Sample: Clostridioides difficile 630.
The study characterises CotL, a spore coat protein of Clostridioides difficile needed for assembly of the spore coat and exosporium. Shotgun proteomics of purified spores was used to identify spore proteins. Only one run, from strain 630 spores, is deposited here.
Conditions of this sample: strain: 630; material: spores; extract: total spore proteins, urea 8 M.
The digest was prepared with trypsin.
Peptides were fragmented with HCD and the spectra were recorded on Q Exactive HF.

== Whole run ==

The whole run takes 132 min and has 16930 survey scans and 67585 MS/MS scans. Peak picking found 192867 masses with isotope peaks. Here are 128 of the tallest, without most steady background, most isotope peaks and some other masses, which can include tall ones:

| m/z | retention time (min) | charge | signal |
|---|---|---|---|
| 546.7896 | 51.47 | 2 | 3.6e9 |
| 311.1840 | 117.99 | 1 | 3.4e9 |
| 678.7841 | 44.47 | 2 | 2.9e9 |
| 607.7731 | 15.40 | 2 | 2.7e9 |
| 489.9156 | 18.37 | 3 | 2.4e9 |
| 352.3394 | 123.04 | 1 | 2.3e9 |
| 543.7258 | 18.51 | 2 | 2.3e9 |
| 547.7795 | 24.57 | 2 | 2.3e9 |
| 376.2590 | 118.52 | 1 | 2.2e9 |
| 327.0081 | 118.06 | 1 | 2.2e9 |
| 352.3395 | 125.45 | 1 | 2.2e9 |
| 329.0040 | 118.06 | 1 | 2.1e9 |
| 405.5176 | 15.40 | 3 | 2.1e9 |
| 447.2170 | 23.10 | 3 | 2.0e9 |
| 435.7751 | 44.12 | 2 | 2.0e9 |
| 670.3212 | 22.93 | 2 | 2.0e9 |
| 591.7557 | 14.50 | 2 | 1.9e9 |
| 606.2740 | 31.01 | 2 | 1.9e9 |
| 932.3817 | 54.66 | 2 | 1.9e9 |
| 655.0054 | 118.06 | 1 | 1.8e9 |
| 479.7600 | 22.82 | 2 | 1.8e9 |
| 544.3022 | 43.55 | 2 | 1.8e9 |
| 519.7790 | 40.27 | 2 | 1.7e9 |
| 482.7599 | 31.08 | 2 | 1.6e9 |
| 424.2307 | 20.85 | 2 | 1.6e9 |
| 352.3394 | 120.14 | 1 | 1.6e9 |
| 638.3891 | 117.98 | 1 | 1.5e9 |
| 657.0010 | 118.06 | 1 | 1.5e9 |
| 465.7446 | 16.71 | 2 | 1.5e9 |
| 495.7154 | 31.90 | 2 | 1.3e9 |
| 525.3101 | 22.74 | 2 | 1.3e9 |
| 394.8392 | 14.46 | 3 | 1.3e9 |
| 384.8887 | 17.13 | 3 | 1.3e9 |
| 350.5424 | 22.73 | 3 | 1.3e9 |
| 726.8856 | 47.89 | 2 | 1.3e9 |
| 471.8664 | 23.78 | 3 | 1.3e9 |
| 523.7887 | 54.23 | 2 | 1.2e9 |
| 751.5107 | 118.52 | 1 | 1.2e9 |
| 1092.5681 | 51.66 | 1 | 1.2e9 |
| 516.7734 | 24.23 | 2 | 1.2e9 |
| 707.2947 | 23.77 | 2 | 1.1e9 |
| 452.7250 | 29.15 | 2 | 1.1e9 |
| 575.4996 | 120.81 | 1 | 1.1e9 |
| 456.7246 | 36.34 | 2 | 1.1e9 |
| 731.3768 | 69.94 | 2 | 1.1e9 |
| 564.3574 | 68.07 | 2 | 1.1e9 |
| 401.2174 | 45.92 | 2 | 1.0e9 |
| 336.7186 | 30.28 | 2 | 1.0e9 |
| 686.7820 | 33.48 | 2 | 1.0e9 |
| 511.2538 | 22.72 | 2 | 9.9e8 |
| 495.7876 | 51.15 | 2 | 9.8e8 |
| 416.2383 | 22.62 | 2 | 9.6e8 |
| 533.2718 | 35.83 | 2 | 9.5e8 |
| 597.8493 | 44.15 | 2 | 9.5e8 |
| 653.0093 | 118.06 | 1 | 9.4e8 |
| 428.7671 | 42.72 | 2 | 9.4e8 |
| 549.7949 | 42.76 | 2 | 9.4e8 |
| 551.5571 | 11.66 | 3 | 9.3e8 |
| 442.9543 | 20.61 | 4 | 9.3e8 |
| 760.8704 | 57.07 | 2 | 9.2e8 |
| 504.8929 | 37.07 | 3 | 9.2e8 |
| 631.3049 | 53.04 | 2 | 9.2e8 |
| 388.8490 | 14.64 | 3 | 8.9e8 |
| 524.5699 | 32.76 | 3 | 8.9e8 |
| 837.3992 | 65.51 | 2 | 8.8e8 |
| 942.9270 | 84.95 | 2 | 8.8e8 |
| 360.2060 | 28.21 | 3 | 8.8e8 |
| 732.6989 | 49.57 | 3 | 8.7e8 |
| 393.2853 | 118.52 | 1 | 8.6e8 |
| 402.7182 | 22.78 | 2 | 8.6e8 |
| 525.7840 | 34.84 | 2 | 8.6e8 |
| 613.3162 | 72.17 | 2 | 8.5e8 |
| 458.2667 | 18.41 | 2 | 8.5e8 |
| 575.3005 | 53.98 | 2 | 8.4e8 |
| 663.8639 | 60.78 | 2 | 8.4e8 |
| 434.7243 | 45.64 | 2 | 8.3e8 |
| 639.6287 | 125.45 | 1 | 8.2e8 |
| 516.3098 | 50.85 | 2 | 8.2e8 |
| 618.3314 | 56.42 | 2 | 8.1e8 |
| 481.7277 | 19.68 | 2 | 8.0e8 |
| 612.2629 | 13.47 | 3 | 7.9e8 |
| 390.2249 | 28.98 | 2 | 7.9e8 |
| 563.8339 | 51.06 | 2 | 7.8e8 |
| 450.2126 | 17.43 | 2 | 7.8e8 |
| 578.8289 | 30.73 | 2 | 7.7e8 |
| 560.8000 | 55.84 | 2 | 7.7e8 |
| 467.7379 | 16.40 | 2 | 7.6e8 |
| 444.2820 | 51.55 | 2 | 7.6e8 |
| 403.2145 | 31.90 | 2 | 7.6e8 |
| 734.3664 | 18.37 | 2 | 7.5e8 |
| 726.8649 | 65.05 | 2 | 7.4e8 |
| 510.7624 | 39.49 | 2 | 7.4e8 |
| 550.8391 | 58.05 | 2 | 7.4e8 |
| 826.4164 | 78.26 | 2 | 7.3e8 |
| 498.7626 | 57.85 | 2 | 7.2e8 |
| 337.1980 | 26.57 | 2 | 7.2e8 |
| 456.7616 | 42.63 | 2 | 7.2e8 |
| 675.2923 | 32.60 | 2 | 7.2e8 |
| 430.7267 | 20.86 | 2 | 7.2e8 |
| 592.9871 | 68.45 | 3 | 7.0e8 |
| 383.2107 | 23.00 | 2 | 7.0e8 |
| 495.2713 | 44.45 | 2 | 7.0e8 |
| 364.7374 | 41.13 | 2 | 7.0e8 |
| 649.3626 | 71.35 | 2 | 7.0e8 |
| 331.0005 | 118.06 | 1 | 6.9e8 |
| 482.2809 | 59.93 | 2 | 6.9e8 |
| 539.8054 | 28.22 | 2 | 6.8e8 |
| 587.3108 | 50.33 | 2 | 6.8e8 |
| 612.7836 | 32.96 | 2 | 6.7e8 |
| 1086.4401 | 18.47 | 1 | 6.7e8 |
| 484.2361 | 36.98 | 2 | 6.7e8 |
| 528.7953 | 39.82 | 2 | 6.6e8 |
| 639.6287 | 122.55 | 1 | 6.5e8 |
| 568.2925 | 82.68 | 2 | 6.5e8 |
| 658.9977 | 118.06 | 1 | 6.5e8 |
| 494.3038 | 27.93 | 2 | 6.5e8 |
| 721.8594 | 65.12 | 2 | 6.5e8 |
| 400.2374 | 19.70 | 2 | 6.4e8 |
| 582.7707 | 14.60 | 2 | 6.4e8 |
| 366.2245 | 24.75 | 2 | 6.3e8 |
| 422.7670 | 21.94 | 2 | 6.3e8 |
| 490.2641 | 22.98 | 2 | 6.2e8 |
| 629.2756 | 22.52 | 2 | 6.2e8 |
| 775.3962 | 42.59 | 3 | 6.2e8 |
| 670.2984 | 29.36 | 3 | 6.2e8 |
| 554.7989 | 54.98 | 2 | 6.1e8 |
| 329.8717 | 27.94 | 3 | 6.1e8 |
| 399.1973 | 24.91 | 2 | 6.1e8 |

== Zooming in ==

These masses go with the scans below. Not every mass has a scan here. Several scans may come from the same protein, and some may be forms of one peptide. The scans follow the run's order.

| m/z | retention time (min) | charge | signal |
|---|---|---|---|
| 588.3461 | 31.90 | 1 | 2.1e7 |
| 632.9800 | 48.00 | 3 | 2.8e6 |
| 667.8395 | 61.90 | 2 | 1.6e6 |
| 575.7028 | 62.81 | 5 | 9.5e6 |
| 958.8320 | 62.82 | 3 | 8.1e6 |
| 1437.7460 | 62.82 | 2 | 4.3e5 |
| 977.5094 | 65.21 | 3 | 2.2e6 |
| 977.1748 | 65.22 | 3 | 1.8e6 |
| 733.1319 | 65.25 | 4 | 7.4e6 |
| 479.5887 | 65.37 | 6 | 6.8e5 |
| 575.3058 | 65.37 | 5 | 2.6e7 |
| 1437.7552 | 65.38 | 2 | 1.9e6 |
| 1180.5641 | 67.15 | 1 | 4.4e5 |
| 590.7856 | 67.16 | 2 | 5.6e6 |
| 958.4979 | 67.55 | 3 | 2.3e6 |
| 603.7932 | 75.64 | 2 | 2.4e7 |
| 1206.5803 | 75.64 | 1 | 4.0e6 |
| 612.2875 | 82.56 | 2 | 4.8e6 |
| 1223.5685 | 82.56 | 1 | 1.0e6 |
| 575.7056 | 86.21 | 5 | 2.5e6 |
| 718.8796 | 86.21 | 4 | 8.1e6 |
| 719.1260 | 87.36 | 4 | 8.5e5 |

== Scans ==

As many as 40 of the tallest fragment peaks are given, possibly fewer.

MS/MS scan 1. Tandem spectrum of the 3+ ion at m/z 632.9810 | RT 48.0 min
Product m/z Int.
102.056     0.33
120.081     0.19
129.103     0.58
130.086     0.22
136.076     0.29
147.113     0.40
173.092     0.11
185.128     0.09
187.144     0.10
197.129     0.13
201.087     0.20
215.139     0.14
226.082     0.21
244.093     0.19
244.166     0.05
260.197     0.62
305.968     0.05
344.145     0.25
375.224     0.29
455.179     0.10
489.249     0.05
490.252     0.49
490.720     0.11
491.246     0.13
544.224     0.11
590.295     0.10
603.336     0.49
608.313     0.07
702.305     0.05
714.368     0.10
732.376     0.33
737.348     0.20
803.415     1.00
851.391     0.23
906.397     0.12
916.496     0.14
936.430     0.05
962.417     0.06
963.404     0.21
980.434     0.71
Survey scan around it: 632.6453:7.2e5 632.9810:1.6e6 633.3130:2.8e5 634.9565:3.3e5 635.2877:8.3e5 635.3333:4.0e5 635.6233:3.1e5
Putative IDs:
#1 KYNTTENEIAELN(+0.98)DIK as its M+1 isotope	fairly high
Peak assignments:
mz,ion
147.113,y1
260.197,y2
375.224,y3
490.252,y4
603.336,y5
732.376,y6
803.415,y7
916.496,y8
737.348,b6
851.391,b7
980.434,b8
490.720,b8^2
129.103,y1-H2O
130.086,y1-NH3
714.368,y6-H2O
489.249,b4-H2O
590.295,b5-H2O
962.417,b8-H2O
963.404,b8-NH3
173.092,int(AE-CO)
185.128,int(IA)
201.087,int(AE)
226.082,int(EN-H2O)
244.093,int(EN)
344.145,int(LN(+0.98)D)
102.056,imm. E
136.076,imm. Y

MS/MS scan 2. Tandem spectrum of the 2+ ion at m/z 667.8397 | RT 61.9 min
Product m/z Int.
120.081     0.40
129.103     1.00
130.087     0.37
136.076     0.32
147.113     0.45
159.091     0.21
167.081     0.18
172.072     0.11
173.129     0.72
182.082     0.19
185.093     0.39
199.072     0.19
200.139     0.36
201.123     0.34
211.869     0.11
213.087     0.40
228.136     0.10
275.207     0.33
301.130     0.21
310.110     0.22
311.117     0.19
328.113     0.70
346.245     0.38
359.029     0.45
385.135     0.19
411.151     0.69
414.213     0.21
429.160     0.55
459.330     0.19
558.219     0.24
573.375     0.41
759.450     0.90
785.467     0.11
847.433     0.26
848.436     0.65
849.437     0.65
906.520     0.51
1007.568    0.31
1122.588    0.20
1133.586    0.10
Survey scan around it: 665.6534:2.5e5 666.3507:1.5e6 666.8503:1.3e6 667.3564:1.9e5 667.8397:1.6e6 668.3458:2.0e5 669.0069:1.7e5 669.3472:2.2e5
Putative IDs:
#1 (+26.02)-EGDTFWNIAKK	fairly high
Peak assignments:
mz,ion
147.113,y1
275.207,y2
346.245,y3
459.330,y4
573.375,y5
759.450,y6
906.520,y7
1007.568,y8
1122.588,y9
213.087,b2
328.113,b3
429.160,b4
129.103,y1-H2O
130.087,y1-NH3
411.151,b4-H2O
558.219,b5-H2O
185.093,a2
200.139,int(AK)
228.136,int(NI)
301.130,int(WN)
414.213,int(WNI)
120.081,imm. F
159.091,imm. W

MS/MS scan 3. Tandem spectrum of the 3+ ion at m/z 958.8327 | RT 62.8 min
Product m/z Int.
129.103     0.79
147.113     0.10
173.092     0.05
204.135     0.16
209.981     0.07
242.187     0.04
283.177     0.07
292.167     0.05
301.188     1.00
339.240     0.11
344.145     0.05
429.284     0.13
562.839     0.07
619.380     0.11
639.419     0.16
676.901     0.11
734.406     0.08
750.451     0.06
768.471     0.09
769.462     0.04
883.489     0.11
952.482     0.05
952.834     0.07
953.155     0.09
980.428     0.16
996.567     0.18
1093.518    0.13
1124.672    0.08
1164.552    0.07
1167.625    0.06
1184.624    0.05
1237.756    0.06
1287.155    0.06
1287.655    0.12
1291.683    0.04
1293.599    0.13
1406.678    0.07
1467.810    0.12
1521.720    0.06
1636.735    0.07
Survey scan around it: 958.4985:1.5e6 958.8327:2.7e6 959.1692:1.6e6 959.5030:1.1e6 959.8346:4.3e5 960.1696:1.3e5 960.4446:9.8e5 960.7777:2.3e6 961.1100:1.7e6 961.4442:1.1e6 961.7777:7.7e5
Putative IDs:
#1 KYNTTENEIAELN(+0.98)DIKLDEPIKPGK as its M+1 isotope	fairly high
Peak assignments:
mz,ion
147.113,y1
204.135,y2
301.188,y3
429.284,y4
639.419,y6
768.471,y7
883.489,y8
996.567,y9
1124.672,y10
562.839,y10^2
1237.756,y11
619.380,y11^2
676.901,y12^2
1467.810,y13
734.406,y13^2
292.167,b2
980.428,b8
1093.518,b9
1164.552,b10
1293.599,b11
1406.678,b12
1521.720,b13
1636.735,b14
1287.155,b22^2
129.103,y1-H2O
283.177,y3-H2O
750.451,y7-H2O
952.834,prec-NH3^3
242.187,int(IK)
339.240,int(PIK)
344.145,int(LN(+0.98)D)
1287.655,b22^2 iso1

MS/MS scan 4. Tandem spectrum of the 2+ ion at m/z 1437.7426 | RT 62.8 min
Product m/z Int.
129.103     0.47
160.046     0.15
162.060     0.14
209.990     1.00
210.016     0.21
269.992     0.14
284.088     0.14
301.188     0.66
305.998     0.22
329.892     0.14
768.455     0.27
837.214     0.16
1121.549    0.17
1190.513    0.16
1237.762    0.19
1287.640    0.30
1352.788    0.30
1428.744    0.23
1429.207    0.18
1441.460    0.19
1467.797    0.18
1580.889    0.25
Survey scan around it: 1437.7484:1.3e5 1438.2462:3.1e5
Putative IDs:
#1 KYNTTENEIAELN(+0.98)DIKLDEPIKPGK as its M+1 isotope	fairly high
Peak assignments:
mz,ion
301.188,y3
768.455,y7
1237.762,y11
1352.788,y12
1467.797,y13
1580.889,y14
129.103,y1-H2O
1428.744,prec-NH3^2

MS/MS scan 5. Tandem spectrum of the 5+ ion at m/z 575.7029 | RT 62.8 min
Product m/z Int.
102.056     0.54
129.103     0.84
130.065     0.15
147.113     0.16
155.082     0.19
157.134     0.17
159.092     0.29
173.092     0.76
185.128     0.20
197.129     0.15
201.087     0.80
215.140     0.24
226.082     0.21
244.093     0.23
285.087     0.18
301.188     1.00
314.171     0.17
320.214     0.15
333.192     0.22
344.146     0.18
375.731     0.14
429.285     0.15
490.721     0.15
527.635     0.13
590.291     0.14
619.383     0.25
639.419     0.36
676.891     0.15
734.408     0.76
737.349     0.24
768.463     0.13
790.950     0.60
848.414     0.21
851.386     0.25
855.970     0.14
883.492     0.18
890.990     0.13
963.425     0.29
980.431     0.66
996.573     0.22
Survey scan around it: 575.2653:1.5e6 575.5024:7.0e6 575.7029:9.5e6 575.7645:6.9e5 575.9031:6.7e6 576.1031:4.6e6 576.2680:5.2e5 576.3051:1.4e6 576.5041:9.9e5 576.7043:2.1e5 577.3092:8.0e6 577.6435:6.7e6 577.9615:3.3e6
Putative IDs:
#1 KYNTTENEIAELN(+0.98)DIKLDEPIKPGK as its M+1 isotope	fairly high
Peak assignments:
mz,ion
147.113,y1
301.188,y3
429.285,y4
639.419,y6
320.214,y6^2
768.463,y7
883.492,y8
996.573,y9
619.383,y11^2
676.891,y12^2
734.408,y13^2
790.950,y14^2
527.635,y14^3
890.990,y16^2
737.349,b6
851.386,b7
980.431,b8
490.721,b8^2
129.103,y1-H2O
375.731,y7-H2O^2
590.291,b5-H2O
155.082,int(PG)
157.134,int(IA-CO)
173.092,int(AE-CO)
185.128,int(IA)
201.087,int(AE)
226.082,int(EN-H2O)
244.093,int(EN)
314.171,int(EIA)
344.146,int(LN(+0.98)D)
102.056,imm. E

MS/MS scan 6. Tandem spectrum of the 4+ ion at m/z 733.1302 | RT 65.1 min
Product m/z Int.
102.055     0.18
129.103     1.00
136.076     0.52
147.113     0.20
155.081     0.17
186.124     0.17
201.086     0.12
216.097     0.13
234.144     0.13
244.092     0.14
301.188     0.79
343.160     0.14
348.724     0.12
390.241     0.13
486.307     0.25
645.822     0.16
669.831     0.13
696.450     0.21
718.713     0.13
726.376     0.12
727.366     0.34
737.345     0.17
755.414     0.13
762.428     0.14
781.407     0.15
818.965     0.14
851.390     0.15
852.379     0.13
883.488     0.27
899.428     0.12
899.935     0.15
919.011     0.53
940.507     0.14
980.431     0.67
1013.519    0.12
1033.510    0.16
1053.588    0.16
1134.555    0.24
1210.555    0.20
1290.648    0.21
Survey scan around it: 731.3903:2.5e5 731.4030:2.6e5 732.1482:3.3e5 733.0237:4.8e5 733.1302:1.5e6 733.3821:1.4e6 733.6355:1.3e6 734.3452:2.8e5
Putative IDs:
#1 KYNTTENEIAELNDIKLDEPIK(+57.02)PGK	fairly high
Peak assignments:
mz,ion
147.113,y1
301.188,y3
486.307,y4
696.450,y6
348.724,y6^2
940.507,y8
1053.588,y9
762.428,y13^2
818.965,y14^2
883.488,y15^2
919.011,y16^2
737.345,b6
851.390,b7
980.431,b8
129.103,y1-H2O
186.124,y2-H2O
155.081,int(PG)
201.086,int(AE)
216.097,int(NT)
244.092,int(EN)
343.160,int(LND)
102.055,imm. E
136.076,imm. Y

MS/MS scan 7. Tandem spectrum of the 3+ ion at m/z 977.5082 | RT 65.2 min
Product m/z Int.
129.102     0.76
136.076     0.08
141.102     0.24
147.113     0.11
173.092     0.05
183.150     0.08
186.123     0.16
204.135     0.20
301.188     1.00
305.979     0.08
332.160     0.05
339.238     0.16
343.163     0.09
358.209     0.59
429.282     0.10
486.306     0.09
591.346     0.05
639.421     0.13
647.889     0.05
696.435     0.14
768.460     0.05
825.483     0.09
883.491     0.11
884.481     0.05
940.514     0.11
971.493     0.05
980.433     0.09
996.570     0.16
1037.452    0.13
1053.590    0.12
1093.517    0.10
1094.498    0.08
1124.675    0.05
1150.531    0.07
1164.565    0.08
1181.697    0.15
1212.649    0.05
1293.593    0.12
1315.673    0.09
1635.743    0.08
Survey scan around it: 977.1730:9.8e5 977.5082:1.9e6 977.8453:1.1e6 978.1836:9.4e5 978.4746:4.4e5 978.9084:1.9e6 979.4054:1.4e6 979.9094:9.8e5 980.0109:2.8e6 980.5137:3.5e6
Relative to scan 6, this peptide measures about 1.01 Da heavier. Shared peaks include that scan's b8, y1 and y3.
Putative IDs:
#1 KYNTTENEIAELNDIK(+58.01)LDEPIKPGK	low
Peak assignments:
mz,ion
147.113,y1
204.135,y2
301.188,y3
429.282,y4
639.421,y6
768.460,y7
883.491,y8
996.570,y9
980.433,b8
1093.517,b9
1164.565,b10
1293.593,b11
1635.743,b14
1315.673,b22^2
129.102,y1-H2O
186.123,y2-H2O
971.493,prec-H2O^3
339.238,int(PIK)
343.163,int(LND)
136.076,imm. Y

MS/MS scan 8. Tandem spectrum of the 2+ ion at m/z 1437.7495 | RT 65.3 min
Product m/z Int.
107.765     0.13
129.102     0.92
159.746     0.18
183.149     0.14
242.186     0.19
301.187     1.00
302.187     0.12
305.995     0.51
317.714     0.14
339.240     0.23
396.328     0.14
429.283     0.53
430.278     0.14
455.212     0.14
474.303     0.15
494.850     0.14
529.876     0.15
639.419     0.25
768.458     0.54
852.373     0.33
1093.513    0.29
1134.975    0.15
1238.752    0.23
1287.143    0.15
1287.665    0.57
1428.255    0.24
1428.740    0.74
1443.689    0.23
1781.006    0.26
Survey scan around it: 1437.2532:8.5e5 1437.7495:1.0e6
Putative IDs:
#1 KYNTTENEIAELNDIKLDEPIKPGK as its M+2 isotope	low
#2 KYNTTEN(+0.98)EIAELNDIKLDEPIKPGK as its M+1 isotope	very low
#3 KYNTTENEIAELN(+0.98)DIKLDEPIKPGK as its M+1 isotope	very low
Peak assignments (best match):
mz,ion
301.187,y3
429.283,y4
639.419,y6
768.458,y7
1093.513,b9
129.102,y1-H2O
1428.255,prec-NH3^2
339.240,int(PIK)
455.212,int(LDEP)

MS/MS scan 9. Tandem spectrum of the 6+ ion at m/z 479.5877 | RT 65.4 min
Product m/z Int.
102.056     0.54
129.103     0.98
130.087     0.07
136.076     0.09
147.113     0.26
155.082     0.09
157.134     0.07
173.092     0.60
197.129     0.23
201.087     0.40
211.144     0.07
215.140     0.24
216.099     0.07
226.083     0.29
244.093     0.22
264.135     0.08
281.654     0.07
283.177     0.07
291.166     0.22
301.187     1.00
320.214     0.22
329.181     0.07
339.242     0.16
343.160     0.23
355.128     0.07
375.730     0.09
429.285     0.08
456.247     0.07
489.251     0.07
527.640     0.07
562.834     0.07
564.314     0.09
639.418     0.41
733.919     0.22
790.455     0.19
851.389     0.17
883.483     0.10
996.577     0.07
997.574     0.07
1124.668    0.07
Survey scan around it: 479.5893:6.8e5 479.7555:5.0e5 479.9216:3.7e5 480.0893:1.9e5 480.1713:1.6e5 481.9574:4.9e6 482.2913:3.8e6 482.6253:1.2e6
Against scan 6, the neutral mass is about 57.01 Da lighter. Shared peaks include scan 6's b7, y1 and y3. Shifted by that mass, divided by the ion's charge: that scan's y6^2 to 320.214, y8 to 883.483, y9 to 996.577, y13^2 to 733.919, y14^2 to 790.455.
Putative IDs:
#1 KYNTTENEIAELNDIKLDEPIKPGK	fairly high
Peak assignments:
mz,ion
147.113,y1
301.187,y3
429.285,y4
639.418,y6
320.214,y6^2
883.483,y8
996.577,y9
1124.668,y10
562.834,y10^2
733.919,y13^2
790.455,y14^2
851.389,b7
129.103,y1-H2O
130.087,y1-NH3
283.177,y3-H2O
375.730,y7-H2O^2
489.251,b4-H2O
339.242,int(PIK)
343.160,int(LND)
456.247,int(LNDI)
102.056,imm. E
136.076,imm. Y
997.574,y9 iso1

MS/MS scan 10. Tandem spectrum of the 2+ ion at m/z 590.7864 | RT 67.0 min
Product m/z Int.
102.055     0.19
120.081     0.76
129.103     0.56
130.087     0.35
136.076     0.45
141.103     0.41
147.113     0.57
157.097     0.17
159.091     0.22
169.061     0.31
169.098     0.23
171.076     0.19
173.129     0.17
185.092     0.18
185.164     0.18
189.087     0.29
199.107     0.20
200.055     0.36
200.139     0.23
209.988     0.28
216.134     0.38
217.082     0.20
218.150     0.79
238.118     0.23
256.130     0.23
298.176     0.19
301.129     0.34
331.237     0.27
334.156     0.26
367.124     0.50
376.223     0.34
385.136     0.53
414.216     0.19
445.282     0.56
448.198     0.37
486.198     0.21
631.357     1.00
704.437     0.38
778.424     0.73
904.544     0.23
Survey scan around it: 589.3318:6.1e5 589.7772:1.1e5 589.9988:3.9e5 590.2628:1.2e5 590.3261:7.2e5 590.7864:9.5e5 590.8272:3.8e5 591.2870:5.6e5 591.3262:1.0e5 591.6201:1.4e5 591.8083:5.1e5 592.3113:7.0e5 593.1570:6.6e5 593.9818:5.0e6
Putative IDs:
#1 EGDTFWNIAK	high
Peak assignments:
mz,ion
147.113,y1
218.150,y2
331.237,y3
445.282,y4
631.357,y5
778.424,y6
129.103,y1-H2O
130.087,y1-NH3
200.139,y2-H2O
169.061,b2-H2O
385.136,b4-H2O
102.055,a1
189.087,int(DT-CO)
217.082,int(DT)
301.129,int(WN)
334.156,int(FW)
414.216,int(WNI)
448.198,int(FWN)
120.081,imm. F
159.091,imm. W

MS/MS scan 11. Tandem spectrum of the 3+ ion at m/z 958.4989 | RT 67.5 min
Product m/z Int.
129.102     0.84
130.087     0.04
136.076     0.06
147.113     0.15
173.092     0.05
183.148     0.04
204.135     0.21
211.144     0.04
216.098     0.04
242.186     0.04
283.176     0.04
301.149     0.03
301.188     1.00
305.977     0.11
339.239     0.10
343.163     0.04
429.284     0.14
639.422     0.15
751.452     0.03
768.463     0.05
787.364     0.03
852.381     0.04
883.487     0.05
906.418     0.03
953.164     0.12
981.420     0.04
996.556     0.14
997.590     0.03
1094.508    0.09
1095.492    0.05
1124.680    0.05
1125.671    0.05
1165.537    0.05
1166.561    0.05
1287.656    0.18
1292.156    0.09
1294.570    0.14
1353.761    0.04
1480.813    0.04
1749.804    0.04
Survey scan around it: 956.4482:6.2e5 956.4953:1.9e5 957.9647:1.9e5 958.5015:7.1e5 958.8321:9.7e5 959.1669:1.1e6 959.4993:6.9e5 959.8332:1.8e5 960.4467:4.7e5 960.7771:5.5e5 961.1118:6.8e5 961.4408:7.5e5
Compared with scan 9, the neutral mass is about 0.99 Da heavier. Recurring here: that scan's y1, y3, y4, y6, y8, y9 and y10. Shifted by that mass: scan 9's b7 to 852.381.
Putative IDs:
#1 KYNTTEN(+0.98)EIAELNDIKLDEPIKPGK	low
#2 KYN(+0.98)TTENEIAELNDIKLDEPIKPGK	low
Peak assignments (best match):
mz,ion
147.113,y1
204.135,y2
301.188,y3
429.284,y4
639.422,y6
768.463,y7
883.487,y8
996.556,y9
1124.680,y10
852.381,b7
981.420,b8
1094.508,b9
1165.537,b10
1294.570,b11
1749.804,b15
1166.561,b20^2
129.102,y1-H2O
130.087,y1-NH3
283.176,y3-H2O
183.148,int(PI-CO)
211.144,int(PI)
216.098,int(NT)
242.186,int(IK)
339.239,int(PIK)
343.163,int(LND)
136.076,imm. Y

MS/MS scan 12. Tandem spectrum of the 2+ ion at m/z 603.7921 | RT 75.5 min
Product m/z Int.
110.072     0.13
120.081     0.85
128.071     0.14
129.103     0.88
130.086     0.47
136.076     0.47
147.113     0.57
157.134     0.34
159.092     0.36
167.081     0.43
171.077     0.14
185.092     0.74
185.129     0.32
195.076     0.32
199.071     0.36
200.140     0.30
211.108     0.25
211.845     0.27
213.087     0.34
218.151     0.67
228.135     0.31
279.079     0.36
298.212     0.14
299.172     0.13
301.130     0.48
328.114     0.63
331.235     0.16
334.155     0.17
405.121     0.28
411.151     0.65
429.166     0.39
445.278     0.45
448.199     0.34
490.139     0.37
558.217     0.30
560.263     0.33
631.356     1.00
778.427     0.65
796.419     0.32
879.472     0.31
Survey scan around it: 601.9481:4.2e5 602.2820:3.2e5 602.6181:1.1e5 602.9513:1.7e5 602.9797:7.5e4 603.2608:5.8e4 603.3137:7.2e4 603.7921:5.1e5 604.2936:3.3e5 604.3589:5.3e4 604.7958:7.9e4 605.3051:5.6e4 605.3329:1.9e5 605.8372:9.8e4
Compared with scan 10, the neutral mass is about 26.01 Da heavier. Shared peaks include scan 10's y1, y2, y3, y4, y5 and y6.
Putative IDs:
#1 (+26.02)-EGDTFWNIAK	fairly high
Peak assignments:
mz,ion
147.113,y1
218.151,y2
331.235,y3
445.278,y4
631.356,y5
778.427,y6
879.472,y7
213.087,b2
328.114,b3
429.166,b4
129.103,y1-H2O
130.086,y1-NH3
200.140,y2-H2O
195.076,b2-H2O
411.151,b4-H2O
558.217,b5-H2O
128.071,a1
185.092,a2
157.134,int(IA-CO)
185.129,int(IA)
228.135,int(NI)
299.172,int(NIA)
301.130,int(WN)
334.155,int(FW)
448.199,int(FWN)
120.081,imm. F
159.092,imm. W

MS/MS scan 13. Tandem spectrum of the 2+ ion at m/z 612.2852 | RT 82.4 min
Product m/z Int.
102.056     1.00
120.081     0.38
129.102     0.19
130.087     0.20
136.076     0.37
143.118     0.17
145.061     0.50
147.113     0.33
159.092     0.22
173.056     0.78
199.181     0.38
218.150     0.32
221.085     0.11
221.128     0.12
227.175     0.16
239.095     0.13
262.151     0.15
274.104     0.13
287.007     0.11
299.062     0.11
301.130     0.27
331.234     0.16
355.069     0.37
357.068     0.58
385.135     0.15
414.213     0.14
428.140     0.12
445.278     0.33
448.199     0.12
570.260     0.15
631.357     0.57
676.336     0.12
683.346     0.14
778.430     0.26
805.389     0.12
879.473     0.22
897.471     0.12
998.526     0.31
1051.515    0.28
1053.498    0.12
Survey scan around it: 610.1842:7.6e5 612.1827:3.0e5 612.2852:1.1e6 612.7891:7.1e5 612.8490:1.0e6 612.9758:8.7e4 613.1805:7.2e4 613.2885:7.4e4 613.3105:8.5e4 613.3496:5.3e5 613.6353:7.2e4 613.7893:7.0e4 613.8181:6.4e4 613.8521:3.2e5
Relative to scan 10, this peptide measures about 43.00 Da heavier. Recurring here: scan 10's y1, y2, y3, y4, y5 and y6.
Putative IDs:
#1 (+43.01)-EGDTFWNIAK	fairly high
Peak assignments:
mz,ion
147.113,y1
218.150,y2
331.234,y3
445.278,y4
631.357,y5
778.430,y6
879.473,y7
1051.515,y9
173.056,b1
129.102,y1-H2O
130.087,y1-NH3
428.140,b4-H2O
145.061,a1
274.104,int(GDT)
301.130,int(WN)
414.213,int(WNI)
448.199,int(FWN)
102.056,imm. E
120.081,imm. F
159.092,imm. W

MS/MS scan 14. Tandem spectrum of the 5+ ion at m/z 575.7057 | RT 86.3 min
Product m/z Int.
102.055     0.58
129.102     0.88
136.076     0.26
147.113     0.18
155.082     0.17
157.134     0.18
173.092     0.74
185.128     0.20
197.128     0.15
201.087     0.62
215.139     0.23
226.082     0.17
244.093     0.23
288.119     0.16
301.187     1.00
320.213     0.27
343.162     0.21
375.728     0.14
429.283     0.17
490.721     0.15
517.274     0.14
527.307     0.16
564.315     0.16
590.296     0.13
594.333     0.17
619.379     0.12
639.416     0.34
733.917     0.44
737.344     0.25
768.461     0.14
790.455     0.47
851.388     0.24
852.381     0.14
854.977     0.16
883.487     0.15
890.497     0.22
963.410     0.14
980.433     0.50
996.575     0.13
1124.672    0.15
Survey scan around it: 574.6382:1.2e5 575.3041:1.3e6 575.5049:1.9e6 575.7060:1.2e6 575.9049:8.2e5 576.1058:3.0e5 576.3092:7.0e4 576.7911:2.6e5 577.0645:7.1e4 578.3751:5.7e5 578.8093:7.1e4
Putative IDs:
#1 KYNTTENEIAELNDIKLDEPIKPGK as its M+2 isotope	high
Peak assignments:
mz,ion
147.113,y1
301.187,y3
429.283,y4
639.416,y6
320.213,y6^2
768.461,y7
883.487,y8
996.575,y9
1124.672,y10
619.379,y11^2
733.917,y13^2
790.455,y14^2
527.307,y14^3
854.977,y15^2
890.497,y16^2
737.344,b6
851.388,b7
980.433,b8
490.721,b8^2
129.102,y1-H2O
375.728,y7-H2O^2
590.296,b5-H2O
963.410,b8-NH3
155.082,int(PG)
157.134,int(IA-CO)
173.092,int(AE-CO)
185.128,int(IA)
201.087,int(AE)
226.082,int(EN-H2O)
244.093,int(EN)
343.162,int(LND)
102.055,imm. E
136.076,imm. Y

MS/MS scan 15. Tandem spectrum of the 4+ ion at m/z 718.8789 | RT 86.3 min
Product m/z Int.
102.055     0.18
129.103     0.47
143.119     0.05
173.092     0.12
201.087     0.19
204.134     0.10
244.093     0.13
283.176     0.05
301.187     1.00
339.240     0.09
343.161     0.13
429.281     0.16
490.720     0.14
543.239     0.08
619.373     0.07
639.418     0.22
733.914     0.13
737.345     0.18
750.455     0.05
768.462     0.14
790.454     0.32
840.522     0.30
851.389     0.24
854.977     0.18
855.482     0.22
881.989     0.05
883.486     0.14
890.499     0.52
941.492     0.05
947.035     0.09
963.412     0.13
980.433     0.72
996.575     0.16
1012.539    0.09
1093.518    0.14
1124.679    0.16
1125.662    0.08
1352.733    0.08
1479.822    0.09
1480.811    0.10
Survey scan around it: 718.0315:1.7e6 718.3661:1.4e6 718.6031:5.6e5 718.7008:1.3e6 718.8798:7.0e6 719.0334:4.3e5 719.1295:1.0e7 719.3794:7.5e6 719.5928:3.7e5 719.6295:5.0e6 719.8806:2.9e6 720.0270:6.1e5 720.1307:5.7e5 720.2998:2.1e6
Same neutral mass as scan 9, in a different charge state, but 21 min later. The peaks in common include scan 9's y3, y4, y6, y8, y9, y10, y13^2 and y14^2.
Putative IDs:
#1 KYNTTENEIAELNDIKLDEPIKPGK	high
Peak assignments:
mz,ion
204.134,y2
301.187,y3
429.281,y4
639.418,y6
768.462,y7
883.486,y8
996.575,y9
1124.679,y10
619.373,y11^2
733.914,y13^2
790.454,y14^2
854.977,y15^2
890.499,y16^2
947.035,y17^2
737.345,b6
851.389,b7
980.433,b8
490.720,b8^2
1093.518,b9
129.103,y1-H2O
283.176,y3-H2O
750.455,y7-H2O
881.989,y16-NH3^2
963.412,b8-NH3
173.092,int(AE-CO)
201.087,int(AE)
244.093,int(EN)
339.240,int(PIK)
343.161,int(LND)
102.055,imm. E
855.482,y15^2 iso1

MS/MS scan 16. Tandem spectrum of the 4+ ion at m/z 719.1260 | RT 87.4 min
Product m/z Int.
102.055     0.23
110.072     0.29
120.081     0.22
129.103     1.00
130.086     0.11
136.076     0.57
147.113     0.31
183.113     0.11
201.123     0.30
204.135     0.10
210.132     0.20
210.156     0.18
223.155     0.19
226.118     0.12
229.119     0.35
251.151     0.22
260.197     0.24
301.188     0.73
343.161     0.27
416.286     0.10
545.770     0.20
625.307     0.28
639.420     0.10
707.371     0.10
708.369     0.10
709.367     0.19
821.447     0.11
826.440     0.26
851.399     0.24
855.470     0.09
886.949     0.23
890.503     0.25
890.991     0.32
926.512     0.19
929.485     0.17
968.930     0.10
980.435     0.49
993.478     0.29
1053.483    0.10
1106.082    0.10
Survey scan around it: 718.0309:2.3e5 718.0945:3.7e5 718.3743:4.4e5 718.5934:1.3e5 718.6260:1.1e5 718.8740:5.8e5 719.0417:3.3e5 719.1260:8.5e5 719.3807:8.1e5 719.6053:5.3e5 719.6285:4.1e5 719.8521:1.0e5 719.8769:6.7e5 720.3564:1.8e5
Relative to scan 15, the neutral mass is about 0.99 Da heavier. The peaks in common include that scan's b7, b8, y2, y3 and y6. Moved by the same mass, divided by the ion's charge: scan 15's y15^2 to 855.470, y16^2 to 890.991.
Putative IDs:
#1 KYNTTENEIAELN(+0.98)DIKLDEPIKPGK	medium
Peak assignments:
mz,ion
147.113,y1
204.135,y2
301.188,y3
639.420,y6
855.470,y15^2
890.991,y16^2
851.399,b7
980.435,b8
129.103,y1-H2O
130.086,y1-NH3
102.055,imm. E
136.076,imm. Y

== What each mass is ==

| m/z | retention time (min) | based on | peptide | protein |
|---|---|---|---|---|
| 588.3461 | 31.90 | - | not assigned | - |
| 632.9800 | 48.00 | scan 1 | KYNTTENEIAELN(+0.98)DIK as its M+1 isotope | sipL |
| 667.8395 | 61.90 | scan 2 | (+26.02)-EGDTFWNIAKK | sipL |
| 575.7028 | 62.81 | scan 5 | KYNTTENEIAELN(+0.98)DIKLDEPIKPGK as its M+1 isotope | sipL |
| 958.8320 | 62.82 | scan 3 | KYNTTENEIAELN(+0.98)DIKLDEPIKPGK as its M+1 isotope | sipL |
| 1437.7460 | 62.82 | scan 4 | KYNTTENEIAELN(+0.98)DIKLDEPIKPGK as its M+1 isotope | sipL |
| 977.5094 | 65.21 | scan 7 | KYNTTENEIAELNDIK(+58.01)LDEPIKPGK (uncertain) | sipL, if the peptide is right |
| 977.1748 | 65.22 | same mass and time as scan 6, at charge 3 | KYNTTENEIAELNDIKLDEPIK(+57.02)PGK | sipL |
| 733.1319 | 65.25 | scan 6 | KYNTTENEIAELNDIKLDEPIK(+57.02)PGK | sipL |
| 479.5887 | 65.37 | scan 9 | KYNTTENEIAELNDIKLDEPIKPGK | sipL |
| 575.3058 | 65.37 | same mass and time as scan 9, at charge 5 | KYNTTENEIAELNDIKLDEPIKPGK | sipL |
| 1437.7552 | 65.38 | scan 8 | KYNTTENEIAELNDIKLDEPIKPGK as its M+2 isotope (only a guess) | sipL, if the peptide is right |
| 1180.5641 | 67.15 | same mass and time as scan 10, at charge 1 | EGDTFWNIAK | sipL |
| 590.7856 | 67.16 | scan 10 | EGDTFWNIAK | sipL |
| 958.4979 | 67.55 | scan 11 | KYNTTEN(+0.98)EIAELNDIKLDEPIKPGK (site uncertain) | sipL |
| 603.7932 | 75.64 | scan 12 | (+26.02)-EGDTFWNIAK | sipL |
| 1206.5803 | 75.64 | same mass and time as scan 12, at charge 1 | (+26.02)-EGDTFWNIAK | sipL |
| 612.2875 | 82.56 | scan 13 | (+43.01)-EGDTFWNIAK | sipL |
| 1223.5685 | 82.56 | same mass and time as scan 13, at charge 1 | (+43.01)-EGDTFWNIAK | sipL |
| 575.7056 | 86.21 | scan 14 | KYNTTENEIAELNDIKLDEPIKPGK as its M+2 isotope | sipL |
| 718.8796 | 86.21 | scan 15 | KYNTTENEIAELNDIKLDEPIKPGK | sipL |
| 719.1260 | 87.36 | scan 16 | KYNTTENEIAELN(+0.98)DIKLDEPIKPGK (uncertain) | sipL, if the peptide is right |

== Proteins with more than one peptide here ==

- Scans 1, 2, 3, 4, 5, 6, 9, 10, 11, 12, 13, 14 and 15: 4 peptides of Spore coat protein (sipL, Q181G7). These scans cover residues 470-504 of its 516 residues. Scans 7, 8 and 16 may belong here too.